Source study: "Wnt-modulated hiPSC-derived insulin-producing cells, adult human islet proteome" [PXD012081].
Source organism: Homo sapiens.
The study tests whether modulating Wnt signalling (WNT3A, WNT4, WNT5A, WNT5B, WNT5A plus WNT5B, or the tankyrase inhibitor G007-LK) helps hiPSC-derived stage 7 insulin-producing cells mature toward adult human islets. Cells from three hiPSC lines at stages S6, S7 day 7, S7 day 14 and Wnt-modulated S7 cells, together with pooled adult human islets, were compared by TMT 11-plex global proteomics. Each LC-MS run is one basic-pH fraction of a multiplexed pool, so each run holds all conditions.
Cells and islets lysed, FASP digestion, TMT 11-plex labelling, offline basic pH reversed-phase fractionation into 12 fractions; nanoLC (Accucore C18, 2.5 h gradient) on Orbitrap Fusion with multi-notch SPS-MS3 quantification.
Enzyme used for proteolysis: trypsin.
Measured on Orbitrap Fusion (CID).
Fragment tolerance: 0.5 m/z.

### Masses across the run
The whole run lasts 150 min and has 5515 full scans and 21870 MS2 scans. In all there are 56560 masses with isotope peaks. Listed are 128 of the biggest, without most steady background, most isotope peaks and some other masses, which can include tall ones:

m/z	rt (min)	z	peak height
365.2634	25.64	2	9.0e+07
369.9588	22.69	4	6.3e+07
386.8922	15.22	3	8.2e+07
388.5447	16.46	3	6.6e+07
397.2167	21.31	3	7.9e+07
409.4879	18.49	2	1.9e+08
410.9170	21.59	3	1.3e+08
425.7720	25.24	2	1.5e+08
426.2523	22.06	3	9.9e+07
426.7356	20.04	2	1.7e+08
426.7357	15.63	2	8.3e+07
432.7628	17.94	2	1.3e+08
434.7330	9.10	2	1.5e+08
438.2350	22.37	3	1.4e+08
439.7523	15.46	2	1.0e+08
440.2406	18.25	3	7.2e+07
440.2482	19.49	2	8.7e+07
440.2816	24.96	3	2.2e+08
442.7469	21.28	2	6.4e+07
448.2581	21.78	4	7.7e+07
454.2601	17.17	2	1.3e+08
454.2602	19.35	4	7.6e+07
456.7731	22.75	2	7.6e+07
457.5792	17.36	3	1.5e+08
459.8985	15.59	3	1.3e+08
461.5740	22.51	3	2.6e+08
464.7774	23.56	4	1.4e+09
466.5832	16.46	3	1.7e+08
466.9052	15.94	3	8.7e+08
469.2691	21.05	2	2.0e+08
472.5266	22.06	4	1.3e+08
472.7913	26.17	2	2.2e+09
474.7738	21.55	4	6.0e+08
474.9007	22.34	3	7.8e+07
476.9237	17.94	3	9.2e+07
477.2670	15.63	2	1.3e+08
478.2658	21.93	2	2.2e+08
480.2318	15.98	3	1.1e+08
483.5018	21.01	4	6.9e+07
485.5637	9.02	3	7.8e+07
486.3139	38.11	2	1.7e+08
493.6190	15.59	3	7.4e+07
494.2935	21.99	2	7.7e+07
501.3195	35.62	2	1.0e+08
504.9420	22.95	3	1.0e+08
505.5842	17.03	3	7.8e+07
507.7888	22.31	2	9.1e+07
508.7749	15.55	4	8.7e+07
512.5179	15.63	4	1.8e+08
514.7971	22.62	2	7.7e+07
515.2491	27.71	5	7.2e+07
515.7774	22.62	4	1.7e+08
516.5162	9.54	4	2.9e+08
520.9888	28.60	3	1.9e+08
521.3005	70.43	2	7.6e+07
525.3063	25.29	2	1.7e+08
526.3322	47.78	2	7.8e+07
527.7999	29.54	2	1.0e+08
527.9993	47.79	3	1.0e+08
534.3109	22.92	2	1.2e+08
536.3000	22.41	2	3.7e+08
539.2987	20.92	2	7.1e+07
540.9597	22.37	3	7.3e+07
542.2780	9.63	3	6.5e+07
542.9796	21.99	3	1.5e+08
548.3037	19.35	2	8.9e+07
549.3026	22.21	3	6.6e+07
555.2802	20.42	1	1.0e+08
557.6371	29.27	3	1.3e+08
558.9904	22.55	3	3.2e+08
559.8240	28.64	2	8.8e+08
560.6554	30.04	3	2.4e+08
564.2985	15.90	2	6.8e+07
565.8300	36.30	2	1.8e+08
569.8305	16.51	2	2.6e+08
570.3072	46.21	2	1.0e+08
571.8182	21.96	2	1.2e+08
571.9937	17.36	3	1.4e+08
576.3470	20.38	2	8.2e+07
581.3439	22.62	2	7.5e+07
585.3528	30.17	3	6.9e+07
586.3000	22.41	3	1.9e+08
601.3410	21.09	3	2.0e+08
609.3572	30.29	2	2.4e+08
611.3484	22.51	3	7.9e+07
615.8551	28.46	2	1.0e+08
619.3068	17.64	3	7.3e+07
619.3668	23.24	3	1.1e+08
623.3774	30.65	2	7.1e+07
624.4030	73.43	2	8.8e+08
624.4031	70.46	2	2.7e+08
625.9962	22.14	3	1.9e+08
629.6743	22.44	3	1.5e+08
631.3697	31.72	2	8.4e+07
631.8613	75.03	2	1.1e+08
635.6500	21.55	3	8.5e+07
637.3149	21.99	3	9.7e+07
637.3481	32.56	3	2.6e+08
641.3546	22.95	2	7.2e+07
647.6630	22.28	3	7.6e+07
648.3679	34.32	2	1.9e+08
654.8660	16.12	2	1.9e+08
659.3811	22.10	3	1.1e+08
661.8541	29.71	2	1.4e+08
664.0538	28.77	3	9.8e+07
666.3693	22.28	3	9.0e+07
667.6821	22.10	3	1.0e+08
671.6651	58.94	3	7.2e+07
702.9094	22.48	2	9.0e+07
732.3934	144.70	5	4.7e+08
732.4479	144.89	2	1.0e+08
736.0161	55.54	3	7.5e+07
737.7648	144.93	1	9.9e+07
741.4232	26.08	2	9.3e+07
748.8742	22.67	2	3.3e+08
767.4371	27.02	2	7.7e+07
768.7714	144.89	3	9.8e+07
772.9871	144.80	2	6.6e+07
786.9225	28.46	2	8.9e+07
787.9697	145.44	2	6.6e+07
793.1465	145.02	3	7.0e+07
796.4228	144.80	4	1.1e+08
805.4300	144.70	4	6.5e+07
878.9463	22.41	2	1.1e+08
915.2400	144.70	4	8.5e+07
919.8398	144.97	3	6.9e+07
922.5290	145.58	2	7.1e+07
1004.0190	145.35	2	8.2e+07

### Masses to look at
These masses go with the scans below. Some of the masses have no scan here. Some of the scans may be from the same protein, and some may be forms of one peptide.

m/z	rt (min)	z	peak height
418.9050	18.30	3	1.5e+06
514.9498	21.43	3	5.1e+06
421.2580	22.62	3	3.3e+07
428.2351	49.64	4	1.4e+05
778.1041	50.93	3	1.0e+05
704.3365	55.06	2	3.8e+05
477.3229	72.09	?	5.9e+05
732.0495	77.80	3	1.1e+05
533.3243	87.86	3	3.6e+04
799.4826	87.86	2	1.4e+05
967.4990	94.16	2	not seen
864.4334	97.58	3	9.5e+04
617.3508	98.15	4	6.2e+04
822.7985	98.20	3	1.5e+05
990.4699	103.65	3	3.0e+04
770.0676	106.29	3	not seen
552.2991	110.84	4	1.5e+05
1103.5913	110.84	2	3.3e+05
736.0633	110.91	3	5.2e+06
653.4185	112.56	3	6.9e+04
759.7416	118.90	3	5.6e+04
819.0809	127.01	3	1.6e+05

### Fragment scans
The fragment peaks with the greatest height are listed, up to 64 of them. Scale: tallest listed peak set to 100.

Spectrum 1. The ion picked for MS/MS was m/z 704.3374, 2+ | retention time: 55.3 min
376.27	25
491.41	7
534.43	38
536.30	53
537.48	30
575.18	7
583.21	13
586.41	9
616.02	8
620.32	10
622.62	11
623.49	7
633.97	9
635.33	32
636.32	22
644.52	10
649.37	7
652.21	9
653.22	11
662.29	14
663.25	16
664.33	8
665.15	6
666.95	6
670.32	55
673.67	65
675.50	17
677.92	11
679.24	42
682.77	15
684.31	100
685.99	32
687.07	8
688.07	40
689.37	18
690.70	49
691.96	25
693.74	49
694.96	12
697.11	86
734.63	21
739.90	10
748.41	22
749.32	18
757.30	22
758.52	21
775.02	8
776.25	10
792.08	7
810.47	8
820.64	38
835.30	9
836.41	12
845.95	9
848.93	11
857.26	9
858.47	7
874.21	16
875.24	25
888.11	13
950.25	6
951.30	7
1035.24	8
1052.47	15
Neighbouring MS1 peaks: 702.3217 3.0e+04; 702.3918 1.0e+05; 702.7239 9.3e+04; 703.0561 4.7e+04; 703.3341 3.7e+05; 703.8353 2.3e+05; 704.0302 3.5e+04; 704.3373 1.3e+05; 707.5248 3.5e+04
Proposed peptide: unassigned

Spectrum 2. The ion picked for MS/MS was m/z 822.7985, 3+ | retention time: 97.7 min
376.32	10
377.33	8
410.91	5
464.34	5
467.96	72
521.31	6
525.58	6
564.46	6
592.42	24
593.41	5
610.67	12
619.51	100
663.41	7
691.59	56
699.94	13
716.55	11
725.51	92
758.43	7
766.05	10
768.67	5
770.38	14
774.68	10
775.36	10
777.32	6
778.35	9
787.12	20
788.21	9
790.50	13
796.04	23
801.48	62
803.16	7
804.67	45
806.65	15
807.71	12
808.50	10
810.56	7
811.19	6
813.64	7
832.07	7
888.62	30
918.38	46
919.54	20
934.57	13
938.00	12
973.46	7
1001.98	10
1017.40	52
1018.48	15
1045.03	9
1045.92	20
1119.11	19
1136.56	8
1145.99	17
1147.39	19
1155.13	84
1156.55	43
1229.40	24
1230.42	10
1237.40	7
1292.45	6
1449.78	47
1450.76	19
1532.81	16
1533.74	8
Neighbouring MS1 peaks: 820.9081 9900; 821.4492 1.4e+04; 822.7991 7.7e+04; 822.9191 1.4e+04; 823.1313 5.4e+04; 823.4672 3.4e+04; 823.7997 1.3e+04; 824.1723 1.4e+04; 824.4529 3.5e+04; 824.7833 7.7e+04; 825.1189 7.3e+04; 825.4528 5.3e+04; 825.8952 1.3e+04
Proposed peptide: (tmt)-FSGAVLNVPDTSDNSK(tmt)K(tmt)
Estimated confidence: 99%
Protein: Serine/threonine-protein kinase MRCK beta (CDC42BPB, Q9Y5S2)
Peak annotations:
- y1, 376.32
- y3^2, 410.91
- b2, 464.34
- y4^2, 467.96
- b3, 521.31
- y5^2, 525.58
- b4, 592.42
- b4 13C, 593.41
- y7^2, 619.51
- a5, 663.41
- b5, 691.59
- y2-17 or y9-18^2, 716.55
- y9^2, 725.51
- y10-18^2, 766.05
- y10^2, 775.36
- b6, 804.67
- y11^2, 832.07
- y12^2, 888.62
- b7, 918.38
- b7 13C, 919.54
- y4, 934.57
- y13^2, 938.00
- y14^2, 973.46
- y15^2, 1001.98
- b8, 1017.40
- b8 13C, 1018.48
- y16^2 or b16^2, 1045.92
- y6, 1136.56
- y9, 1449.78
- y9 13C, 1450.76
- b13, 1532.81
- b13 13C, 1533.74

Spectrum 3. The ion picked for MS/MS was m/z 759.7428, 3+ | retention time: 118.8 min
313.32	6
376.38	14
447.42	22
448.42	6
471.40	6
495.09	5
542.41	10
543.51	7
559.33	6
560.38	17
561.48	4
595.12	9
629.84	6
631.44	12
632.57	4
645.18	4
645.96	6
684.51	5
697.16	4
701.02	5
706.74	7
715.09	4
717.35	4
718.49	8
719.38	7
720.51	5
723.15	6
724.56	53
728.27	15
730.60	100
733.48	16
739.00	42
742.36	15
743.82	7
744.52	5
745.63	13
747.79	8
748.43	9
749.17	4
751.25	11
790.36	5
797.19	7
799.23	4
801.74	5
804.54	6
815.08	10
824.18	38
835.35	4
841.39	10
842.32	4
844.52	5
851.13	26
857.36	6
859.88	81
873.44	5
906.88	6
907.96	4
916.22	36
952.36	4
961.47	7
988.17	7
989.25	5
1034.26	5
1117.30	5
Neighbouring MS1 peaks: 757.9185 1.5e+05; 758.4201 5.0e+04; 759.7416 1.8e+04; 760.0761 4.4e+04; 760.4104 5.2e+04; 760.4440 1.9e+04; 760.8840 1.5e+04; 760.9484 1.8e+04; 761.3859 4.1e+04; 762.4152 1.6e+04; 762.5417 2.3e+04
Proposed peptide: (tmt)-GPDGLTAFEATDNQAIK(tmt)A
Estimated confidence: 85%
Not ruled out: something else (prob. 15%)
Protein: Myotrophin (MTPN, P58546)
Peak annotations:
- y2, 447.42
- y2 13C, 448.42
- y3-18, 542.41
- b9^2, 559.33
- y3, 560.38
- y3 13C, 561.48
- b10^2, 595.12
- y4, 631.44
- y4 13C, 632.57
- y5-17 or a6, 742.36
- y12-18^2, 745.63
- b13-18^2 or b13-17^2, 751.25
- b14-18^2, 815.08
- b14^2, 824.18
- b7, 841.39
- b7 13C, 842.32
- b15^2, 859.88
- y6, 873.44
- b16^2, 916.22

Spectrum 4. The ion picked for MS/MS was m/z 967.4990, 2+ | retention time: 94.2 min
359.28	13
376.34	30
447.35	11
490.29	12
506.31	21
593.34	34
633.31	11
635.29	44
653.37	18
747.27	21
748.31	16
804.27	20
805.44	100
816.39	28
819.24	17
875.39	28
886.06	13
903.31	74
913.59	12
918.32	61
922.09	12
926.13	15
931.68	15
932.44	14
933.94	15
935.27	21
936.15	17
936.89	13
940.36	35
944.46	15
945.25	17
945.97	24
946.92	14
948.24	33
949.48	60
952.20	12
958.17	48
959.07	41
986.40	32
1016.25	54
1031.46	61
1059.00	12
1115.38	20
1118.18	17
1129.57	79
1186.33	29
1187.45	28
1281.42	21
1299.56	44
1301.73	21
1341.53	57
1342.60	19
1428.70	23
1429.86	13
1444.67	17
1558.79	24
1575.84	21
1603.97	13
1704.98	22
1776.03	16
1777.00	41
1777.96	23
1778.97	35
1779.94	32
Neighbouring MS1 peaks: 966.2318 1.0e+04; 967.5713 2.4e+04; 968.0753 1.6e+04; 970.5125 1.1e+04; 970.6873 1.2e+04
Proposed peptide: (tmt)-EFSPEEGLYYNK(tmt)
Estimated confidence: 99%
Protein: Erythroid differentiation-related factor 1 (EDRF1, Q3B7T1)
Peak annotations:
- b1 or y1-17, 359.28
- y1, 376.34
- y2, 490.29
- b2, 506.31
- b3, 593.34
- y3-18, 635.29
- y3, 653.37
- y4, 816.39
- b5, 819.24
- b6, 948.24
- parent-18^2, 958.17
- y6, 986.40
- y7, 1115.38
- b9, 1281.42
- y9, 1341.53
- y9 13C, 1342.60
- y10, 1428.70
- y10 13C, 1429.86
- b10, 1444.67
- b11 or y11-17, 1558.79
- y11, 1575.84

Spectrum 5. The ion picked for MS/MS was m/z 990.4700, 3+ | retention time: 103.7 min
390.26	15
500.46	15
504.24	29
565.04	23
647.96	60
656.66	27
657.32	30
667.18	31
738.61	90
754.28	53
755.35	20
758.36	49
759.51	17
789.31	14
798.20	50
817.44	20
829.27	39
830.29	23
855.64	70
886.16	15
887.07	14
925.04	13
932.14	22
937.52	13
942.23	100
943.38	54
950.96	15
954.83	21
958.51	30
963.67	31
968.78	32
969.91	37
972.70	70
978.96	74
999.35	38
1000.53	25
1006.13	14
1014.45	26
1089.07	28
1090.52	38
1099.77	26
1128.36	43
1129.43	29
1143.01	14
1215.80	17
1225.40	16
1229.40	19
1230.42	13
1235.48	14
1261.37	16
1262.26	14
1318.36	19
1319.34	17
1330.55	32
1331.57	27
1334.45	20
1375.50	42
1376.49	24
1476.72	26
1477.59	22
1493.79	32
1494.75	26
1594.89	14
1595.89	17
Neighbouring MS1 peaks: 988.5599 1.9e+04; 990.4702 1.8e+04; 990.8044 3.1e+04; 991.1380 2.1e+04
Proposed peptide: (tmt)-TSGPSVAGLETTYTGGN(deam)GFSTSYNSQR
Estimated confidence: 80%
Not ruled out: something else (prob. 20%)
Protein: Protein DOP1A (DOP1A, Q5JWR5), if the peptide is right
Peak annotations:
- y3 or a2, 390.26
- y4, 504.24
- y5, 667.18
- y14^2 or b13-18^2, 738.61
- y6, 754.28
- y6 13C, 755.35
- b6, 758.36
- b6 13C, 759.51
- b14^2, 798.20
- b15-18^2, 817.44
- b7, 829.27
- b7 13C, 830.29
- b18-18^2, 932.14
- y8, 942.23
- y8 13C, 943.38
- b9, 999.35
- b9 13C, 1000.53
- b19^2, 1014.45
- b10, 1128.36
- b10 13C, 1129.43
- b22-18^2, 1143.01
- b11, 1229.40
- b11 13C, 1230.42
- y11, 1261.37
- y11 13C, 1262.26
- y12, 1318.36
- y12 13C, 1319.34
- b12, 1330.55
- b12 13C, 1331.57
- b25^2, 1334.45
- y13, 1375.50
- y13 13C, 1376.49
- y14, 1476.72
- y14 13C, 1477.59
- b13, 1493.79
- b13 13C, 1494.75
- b14, 1594.89

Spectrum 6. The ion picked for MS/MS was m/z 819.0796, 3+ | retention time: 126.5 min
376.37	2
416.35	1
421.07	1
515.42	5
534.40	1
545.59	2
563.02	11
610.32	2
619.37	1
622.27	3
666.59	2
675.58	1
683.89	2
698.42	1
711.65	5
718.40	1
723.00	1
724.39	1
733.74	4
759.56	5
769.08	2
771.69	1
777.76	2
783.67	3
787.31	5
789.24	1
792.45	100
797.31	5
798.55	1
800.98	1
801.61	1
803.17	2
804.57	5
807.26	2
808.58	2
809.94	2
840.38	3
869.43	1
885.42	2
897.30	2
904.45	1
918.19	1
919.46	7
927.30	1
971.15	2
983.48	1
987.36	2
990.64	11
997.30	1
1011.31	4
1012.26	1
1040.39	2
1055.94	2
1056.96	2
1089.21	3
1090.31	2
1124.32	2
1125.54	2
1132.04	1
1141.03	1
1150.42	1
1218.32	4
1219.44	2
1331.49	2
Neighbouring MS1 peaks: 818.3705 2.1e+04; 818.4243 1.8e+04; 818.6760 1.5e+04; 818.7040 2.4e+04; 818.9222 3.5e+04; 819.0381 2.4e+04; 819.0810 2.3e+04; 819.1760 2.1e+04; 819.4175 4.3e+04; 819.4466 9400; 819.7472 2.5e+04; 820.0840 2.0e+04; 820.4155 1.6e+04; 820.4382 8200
Proposed peptide: (tmt)-GEVPVEGNLLEVAC(cam)HC(cam)SSLR
Estimated confidence: 99%
Protein: Supervillin (SVIL, O95425)
Peak annotations:
- b3, 515.42
- b9^2, 563.02
- y5, 622.27
- y14^2, 808.58
- b6, 840.38
- y7, 919.46
- y8, 990.64
- y10, 1218.32
- y10 13C, 1219.44
- y11, 1331.49

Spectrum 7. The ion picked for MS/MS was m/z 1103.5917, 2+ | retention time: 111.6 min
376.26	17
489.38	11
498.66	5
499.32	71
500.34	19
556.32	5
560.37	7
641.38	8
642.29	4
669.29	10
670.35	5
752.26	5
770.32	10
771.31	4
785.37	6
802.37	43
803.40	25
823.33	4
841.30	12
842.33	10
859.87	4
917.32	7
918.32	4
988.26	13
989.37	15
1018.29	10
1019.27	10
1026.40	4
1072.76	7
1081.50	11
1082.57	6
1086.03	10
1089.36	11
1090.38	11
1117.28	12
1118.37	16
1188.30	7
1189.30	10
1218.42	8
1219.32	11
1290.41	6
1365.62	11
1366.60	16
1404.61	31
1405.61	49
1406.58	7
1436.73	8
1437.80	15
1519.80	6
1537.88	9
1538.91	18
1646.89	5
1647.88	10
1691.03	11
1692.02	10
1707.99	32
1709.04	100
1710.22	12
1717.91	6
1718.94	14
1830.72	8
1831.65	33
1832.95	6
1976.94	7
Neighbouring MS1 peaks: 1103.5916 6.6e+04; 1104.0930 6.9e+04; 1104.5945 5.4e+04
Compared with scan 3, this peptide measures about 71.04 Da lighter. The peaks in common include scan 3's b7. Shifted by that mass: that scan's y2 to 376.26 (y1 here), y3 to 489.38 (y2 here), y4 to 560.37 (y3 here), y6 to 802.37 (y5 here).
Proposed peptide: (tmt)-GPDGLTAFEATDNQAIK(tmt)
Estimated confidence: 99%
Protein: Myotrophin (MTPN, P58546)
Peak annotations:
- y1, 376.26
- y2, 489.38
- b3, 499.32
- b3 13C, 500.34
- b4, 556.32
- y3, 560.37
- a5, 641.38
- b5, 669.29
- b6-18, 752.26
- b6, 770.32
- b6 13C, 771.31
- y5-17, 785.37
- y5, 802.37
- y5 13C, 803.40
- b7-18, 823.33
- b7, 841.30
- y6, 917.32
- y6 13C, 918.32
- b8, 988.26
- y7, 1018.29
- y8, 1089.36
- b9, 1117.28
- b10, 1188.30
- y9, 1218.42
- y10, 1365.62
- b12, 1404.61
- y11, 1436.73
- y12-18, 1519.80
- y12, 1537.88
- b14, 1646.89
- y14, 1707.99
- b15, 1717.91
- b16, 1830.72

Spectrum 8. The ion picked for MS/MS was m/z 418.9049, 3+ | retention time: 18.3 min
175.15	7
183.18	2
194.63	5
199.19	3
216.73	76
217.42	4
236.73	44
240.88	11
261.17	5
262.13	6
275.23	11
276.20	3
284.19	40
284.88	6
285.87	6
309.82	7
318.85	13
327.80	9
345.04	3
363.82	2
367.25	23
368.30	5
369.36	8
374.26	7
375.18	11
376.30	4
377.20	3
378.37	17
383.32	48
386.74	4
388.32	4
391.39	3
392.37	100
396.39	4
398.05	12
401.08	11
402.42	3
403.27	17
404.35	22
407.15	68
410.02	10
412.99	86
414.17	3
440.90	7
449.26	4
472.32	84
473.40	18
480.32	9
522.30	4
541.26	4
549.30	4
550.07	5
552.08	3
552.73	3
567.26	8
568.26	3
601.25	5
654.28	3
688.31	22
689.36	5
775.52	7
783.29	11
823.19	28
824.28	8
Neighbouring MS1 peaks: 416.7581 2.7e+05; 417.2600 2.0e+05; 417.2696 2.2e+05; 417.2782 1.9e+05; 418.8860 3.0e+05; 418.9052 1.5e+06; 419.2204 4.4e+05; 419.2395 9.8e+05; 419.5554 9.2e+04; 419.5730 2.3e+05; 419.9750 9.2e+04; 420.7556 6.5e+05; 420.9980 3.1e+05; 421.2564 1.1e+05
Proposed peptide: (tmt)-HLSSEPLSR
Estimated confidence: 99%
Protein: NADH-ubiquinone oxidoreductase chain 4 (MT-ND4, P03905)
Peak annotations:
- y1, 175.15
- y4^2, 236.73
- b2^2, 240.88
- y2, 262.13
- b3^2, 284.19
- b4-18^2, 318.85
- b4^2, 327.80
- b1, 367.25
- b1 13C, 368.30
- y3, 375.18
- b5-18^2, 383.32
- y7^2, 388.32
- b5^2, 392.37
- parent-18^3, 412.99
- b6^2, 440.90
- y4, 472.32
- y4 13C, 473.40
- b2, 480.32
- b3-18, 549.30
- b3, 567.26
- b3 13C, 568.26
- y5, 601.25
- b4, 654.28
- y6, 688.31
- y6 13C, 689.36
- y7, 775.52
- b5, 783.29

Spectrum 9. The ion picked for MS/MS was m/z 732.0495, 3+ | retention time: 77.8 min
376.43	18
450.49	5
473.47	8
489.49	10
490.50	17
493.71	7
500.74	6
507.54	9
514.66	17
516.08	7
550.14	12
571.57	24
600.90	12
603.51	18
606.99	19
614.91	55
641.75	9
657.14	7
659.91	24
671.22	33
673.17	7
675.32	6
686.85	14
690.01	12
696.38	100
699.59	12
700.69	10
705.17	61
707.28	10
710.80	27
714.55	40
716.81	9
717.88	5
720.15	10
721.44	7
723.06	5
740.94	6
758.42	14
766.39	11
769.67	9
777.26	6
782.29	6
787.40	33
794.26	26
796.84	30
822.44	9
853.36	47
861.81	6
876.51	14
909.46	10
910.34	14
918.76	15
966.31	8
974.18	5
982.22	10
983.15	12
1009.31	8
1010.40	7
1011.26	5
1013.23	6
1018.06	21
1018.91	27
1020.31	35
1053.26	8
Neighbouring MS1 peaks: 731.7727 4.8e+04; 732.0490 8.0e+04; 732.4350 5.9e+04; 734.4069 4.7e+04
Proposed peptide: (tmt)-C(cam)NIC(cam)VHQAC(cam)YGILK(tmt)
Estimated confidence: 99%
Protein: Protein Jade-1 (JADE1, Q6IE81)
Peak annotations:
- y1, 376.43
- y2, 489.49
- b6^2, 507.54
- b7^2, 571.57
- b8^2, 606.99
- y9^2, 659.91
- b9^2, 686.85
- b11^2, 796.84
- b12^2, 853.36
- b5, 876.51
- b13^2, 910.34

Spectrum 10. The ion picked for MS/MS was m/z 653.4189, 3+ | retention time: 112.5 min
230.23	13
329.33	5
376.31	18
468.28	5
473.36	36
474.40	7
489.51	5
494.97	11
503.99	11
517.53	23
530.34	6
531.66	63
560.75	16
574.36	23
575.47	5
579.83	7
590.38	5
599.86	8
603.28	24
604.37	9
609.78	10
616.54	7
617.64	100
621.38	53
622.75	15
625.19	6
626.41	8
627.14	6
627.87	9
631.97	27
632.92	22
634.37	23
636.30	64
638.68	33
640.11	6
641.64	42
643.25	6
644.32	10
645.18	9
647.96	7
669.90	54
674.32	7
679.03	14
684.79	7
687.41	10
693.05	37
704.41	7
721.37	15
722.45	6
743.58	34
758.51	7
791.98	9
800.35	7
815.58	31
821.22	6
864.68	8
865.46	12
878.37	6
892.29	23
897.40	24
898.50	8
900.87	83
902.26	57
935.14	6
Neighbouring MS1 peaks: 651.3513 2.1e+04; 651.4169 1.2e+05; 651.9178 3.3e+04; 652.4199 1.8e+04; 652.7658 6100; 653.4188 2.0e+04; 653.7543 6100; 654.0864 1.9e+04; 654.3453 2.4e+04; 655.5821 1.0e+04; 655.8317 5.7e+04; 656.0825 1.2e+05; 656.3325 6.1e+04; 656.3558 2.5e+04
Proposed peptide: (tmt)-VNFNK(tmt)PLITPK(tmt)
Estimated confidence: 99%
Protein: Protein Jade-1 (JADE1, Q6IE81)
Peak annotations:
- b1, 329.33
- y1, 376.31
- y2, 473.36
- y2 13C, 474.40
- b5^2, 531.66
- y3, 574.36
- y3 13C, 575.47
- b6^2, 579.83
- b3, 590.38
- b7^2, 636.30
- y4, 687.41
- b8^2, 693.05
- b4, 704.41
- b9^2, 743.58
- y9^2, 758.51
- b10^2, 791.98
- y10^2, 815.58

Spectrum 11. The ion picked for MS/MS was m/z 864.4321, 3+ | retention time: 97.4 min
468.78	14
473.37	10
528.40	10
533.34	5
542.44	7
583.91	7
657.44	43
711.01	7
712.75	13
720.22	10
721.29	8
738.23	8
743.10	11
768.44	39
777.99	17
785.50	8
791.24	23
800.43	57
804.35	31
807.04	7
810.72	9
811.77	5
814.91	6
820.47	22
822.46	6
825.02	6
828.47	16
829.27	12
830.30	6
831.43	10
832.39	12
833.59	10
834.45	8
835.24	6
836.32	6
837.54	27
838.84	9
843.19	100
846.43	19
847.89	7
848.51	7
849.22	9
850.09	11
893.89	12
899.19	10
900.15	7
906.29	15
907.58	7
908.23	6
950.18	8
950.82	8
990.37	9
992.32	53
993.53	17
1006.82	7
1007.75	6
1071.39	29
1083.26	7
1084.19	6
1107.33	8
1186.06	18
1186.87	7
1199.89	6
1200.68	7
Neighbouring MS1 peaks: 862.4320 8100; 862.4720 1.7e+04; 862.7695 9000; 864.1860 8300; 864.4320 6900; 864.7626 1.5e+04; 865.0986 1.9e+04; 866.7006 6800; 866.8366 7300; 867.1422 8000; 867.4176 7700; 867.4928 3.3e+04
Proposed peptide: (tmt)-K(tmt)AYDC(cam)M(ox)LQDPGSFNFAPR
Estimated confidence: 90%
Protein: Supervillin (SVIL, O95425)
Peak annotations:
- b4^2, 468.78
- b8^2, 743.10
- b9^2, 800.43
- y14^2, 828.47
- b10^2, 849.22
- y9, 992.32
- y10, 1107.33

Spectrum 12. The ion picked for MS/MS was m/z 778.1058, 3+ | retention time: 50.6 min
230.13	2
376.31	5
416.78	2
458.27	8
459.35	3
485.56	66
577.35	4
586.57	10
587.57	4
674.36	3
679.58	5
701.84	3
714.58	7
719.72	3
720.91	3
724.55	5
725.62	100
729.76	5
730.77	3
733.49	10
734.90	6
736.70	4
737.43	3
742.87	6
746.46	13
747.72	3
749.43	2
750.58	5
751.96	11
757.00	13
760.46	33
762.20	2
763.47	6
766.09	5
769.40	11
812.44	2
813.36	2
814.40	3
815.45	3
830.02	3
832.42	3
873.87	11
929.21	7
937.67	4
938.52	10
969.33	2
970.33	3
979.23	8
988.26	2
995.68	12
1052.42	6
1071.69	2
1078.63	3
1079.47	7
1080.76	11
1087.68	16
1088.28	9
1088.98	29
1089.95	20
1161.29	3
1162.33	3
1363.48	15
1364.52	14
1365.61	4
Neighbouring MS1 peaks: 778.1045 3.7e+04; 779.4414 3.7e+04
Proposed peptide: (tmt)-IDESSLTGESDHVK(tmt)K(tmt)
Estimated confidence: 99%
Protein: Plasma membrane calcium-transporting ATPase 4 (ATP2B4, P23634) (or a close relative)
Peak annotations:
- y1, 376.31
- y3^2, 416.78
- b2, 458.27
- b2 13C, 459.35
- y4^2, 485.56
- y6^2, 586.57
- b4, 674.36
- y8^2, 679.58
- y2, 733.49
- y11^2, 830.02
- y12^2, 873.87
- b14^2, 979.23
- y14^2, 995.68
- b11, 1363.48
- b11 13C, 1364.52

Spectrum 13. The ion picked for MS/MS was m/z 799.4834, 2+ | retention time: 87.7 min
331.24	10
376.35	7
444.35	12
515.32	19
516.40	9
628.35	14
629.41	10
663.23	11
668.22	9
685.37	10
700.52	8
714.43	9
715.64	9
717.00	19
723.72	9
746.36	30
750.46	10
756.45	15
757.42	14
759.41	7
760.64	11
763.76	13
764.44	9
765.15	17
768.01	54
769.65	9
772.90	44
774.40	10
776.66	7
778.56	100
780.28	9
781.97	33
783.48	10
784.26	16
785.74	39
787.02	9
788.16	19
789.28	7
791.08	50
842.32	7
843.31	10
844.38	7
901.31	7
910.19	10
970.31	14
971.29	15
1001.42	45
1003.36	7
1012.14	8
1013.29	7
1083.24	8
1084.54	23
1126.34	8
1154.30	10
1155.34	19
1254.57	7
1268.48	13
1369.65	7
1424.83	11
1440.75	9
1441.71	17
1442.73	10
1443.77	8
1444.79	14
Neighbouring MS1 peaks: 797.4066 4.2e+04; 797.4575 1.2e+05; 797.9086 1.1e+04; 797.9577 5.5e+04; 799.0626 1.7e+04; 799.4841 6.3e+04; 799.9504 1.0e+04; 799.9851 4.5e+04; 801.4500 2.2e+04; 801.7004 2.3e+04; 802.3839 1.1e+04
Proposed peptide: (tmt)-TLALQQQLQAVR
Estimated confidence: 90%
Protein: SWI/SNF-related matrix-associated actin-dependent regulator of chromatin subfamily E member 1-related (HMG20B, Q9P0W2)
Peak annotations:
- b1, 331.24
- b2, 444.35
- b3, 515.32
- b4, 628.35
- y6, 714.43
- b5, 756.45
- y7, 842.32

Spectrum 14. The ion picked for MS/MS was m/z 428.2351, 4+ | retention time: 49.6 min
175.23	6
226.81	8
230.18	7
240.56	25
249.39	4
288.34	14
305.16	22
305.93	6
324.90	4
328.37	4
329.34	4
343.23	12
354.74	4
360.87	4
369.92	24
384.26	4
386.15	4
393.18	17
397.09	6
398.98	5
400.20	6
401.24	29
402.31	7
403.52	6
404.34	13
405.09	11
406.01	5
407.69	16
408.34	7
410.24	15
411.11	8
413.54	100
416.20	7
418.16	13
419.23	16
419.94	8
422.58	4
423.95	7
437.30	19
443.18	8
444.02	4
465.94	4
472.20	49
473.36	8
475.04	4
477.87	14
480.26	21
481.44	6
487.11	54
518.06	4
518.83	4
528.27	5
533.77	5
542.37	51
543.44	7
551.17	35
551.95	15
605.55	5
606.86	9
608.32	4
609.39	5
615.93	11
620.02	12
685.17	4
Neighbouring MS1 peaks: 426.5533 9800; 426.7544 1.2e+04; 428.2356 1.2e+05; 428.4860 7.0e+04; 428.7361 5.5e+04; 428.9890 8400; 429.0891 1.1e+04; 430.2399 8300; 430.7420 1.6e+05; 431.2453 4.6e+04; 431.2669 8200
Proposed peptide: (tmt)-IHEEFSEHALLR
Estimated confidence: 99%
Protein: Exosome complex exonuclease RRP44 (DIS3, Q9Y2L1)
Peak annotations:
- b2^2, 240.56
- b3^2 or y5^2, 305.16
- b1, 343.23
- y6^2 or b4^2, 369.92
- y3-17, 384.26
- y3, 401.24
- y3 13C, 402.31
- y7-18^2, 404.34
- y7^2 or b8^3, 413.54
- y4, 472.20
- y4 13C, 473.36
- b6-18^2 or y8-18^2, 477.87
- b2, 480.26
- b2 13C, 481.44
- y8^2 or b6^2, 487.11
- b7-18^2 or y9-18^2, 542.37
- y9^2 or b7^2, 551.17
- y10^2, 615.93
- b8^2, 620.02

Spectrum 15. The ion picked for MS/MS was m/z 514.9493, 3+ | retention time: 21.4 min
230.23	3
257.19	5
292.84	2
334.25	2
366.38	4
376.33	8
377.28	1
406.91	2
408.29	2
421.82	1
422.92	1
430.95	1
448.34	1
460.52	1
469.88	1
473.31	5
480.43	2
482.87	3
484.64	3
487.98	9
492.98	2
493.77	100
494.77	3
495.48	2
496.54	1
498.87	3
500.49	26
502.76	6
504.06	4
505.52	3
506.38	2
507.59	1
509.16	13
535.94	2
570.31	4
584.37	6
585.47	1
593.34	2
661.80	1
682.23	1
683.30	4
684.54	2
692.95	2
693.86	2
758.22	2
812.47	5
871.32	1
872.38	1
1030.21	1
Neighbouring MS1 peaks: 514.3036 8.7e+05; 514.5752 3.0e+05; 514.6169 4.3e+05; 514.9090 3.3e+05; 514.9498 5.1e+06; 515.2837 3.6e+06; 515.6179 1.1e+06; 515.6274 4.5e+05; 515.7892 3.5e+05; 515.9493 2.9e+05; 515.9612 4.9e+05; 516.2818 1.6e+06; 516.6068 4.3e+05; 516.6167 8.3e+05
Proposed peptide: (tmt)-GGEPLEM(ox)AHK(tmt)
Estimated confidence: 99%
Protein: Copper-transporting ATPase 1 (ATP7A, Q04656)
Peak annotations:
- y2^2, 257.19
- y4^2, 366.38
- y1, 376.33
- y1 13C, 377.28
- b3, 473.31
- parent-18^3, 509.16
- y7^2, 535.94
- b4, 570.31
- b5, 683.30
- b6, 812.47

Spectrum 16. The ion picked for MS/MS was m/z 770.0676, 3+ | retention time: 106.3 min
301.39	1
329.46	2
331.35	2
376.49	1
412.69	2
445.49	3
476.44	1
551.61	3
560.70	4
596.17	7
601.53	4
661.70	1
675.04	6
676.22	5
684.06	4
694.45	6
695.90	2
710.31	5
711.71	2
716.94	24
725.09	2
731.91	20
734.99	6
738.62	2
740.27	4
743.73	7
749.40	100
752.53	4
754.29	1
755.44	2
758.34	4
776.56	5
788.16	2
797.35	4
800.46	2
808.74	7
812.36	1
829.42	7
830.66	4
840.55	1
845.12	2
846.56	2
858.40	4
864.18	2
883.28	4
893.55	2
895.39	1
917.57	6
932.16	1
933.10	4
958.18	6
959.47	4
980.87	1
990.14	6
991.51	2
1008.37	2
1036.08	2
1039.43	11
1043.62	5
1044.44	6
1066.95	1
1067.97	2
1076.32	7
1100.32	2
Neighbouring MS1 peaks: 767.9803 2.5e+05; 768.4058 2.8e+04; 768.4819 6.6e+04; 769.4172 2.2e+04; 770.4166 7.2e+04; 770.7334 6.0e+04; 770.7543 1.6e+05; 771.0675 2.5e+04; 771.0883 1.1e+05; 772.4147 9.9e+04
Proposed peptide: (tmt)-M(ox)VSM(ox)PQTTAGTILDGVNVGR
Estimated confidence: 90%
Protein: Supervillin (SVIL, O95425)
Peak annotations:
- b4, 710.31
- y8, 829.42
- b18^2, 1039.43
- y10, 1043.62

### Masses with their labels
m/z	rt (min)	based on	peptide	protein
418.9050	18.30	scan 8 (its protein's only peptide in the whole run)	(tmt)-HLSSEPLSR	MT-ND4 (rests on one peptide)
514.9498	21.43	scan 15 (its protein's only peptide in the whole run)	(tmt)-GGEPLEM(ox)AHK(tmt)	ATP7A (rests on one peptide)
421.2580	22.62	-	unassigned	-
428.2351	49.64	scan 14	(tmt)-IHEEFSEHALLR	DIS3
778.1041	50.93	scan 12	(tmt)-IDESSLTGESDHVK(tmt)K(tmt)	ATP2B4 (or a close relative)
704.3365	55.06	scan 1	unassigned	-
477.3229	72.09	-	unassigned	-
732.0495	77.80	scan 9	(tmt)-C(cam)NIC(cam)VHQAC(cam)YGILK(tmt)	JADE1
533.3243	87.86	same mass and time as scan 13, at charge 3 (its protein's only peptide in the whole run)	(tmt)-TLALQQQLQAVR	HMG20B (rests on one peptide)
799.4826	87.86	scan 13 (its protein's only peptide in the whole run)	(tmt)-TLALQQQLQAVR	HMG20B (rests on one peptide)
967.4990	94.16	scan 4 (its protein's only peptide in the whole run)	(tmt)-EFSPEEGLYYNK(tmt)	EDRF1 (rests on one peptide)
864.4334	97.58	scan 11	(tmt)-K(tmt)AYDC(cam)M(ox)LQDPGSFNFAPR	SVIL
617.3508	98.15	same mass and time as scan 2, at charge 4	(tmt)-FSGAVLNVPDTSDNSK(tmt)K(tmt)	CDC42BPB
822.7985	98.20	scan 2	(tmt)-FSGAVLNVPDTSDNSK(tmt)K(tmt)	CDC42BPB
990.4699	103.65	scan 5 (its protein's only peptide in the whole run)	(tmt)-TSGPSVAGLETTYTGGN(deam)GFSTSYNSQR (uncertain)	DOP1A, if the peptide is right (rests on one peptide)
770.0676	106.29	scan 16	(tmt)-M(ox)VSM(ox)PQTTAGTILDGVNVGR	SVIL
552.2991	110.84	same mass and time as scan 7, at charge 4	(tmt)-GPDGLTAFEATDNQAIK(tmt)	MTPN
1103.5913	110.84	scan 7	(tmt)-GPDGLTAFEATDNQAIK(tmt)	MTPN
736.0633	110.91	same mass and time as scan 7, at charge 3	(tmt)-GPDGLTAFEATDNQAIK(tmt)	MTPN
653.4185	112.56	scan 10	(tmt)-VNFNK(tmt)PLITPK(tmt)	JADE1
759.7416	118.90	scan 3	(tmt)-GPDGLTAFEATDNQAIK(tmt)A	MTPN
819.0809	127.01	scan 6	(tmt)-GEVPVEGNLLEVAC(cam)HC(cam)SSLR	SVIL

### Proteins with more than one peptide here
- Scans 3 and 7: 2 peptides of Myotrophin (MTPN, P58546). These scans cover residues 98-115 of its 118 residues.
- Scans 6, 11 and 16: 3 peptides of Supervillin (SVIL, O95425). These scans cover residues 1715-1734, 1888-1907 and 1985-2002 of its 2214 residues.
- Scans 9 and 10: 2 peptides of Protein Jade-1 (JADE1, Q6IE81). These scans cover residues 226-239 and 460-470 of its 842 residues.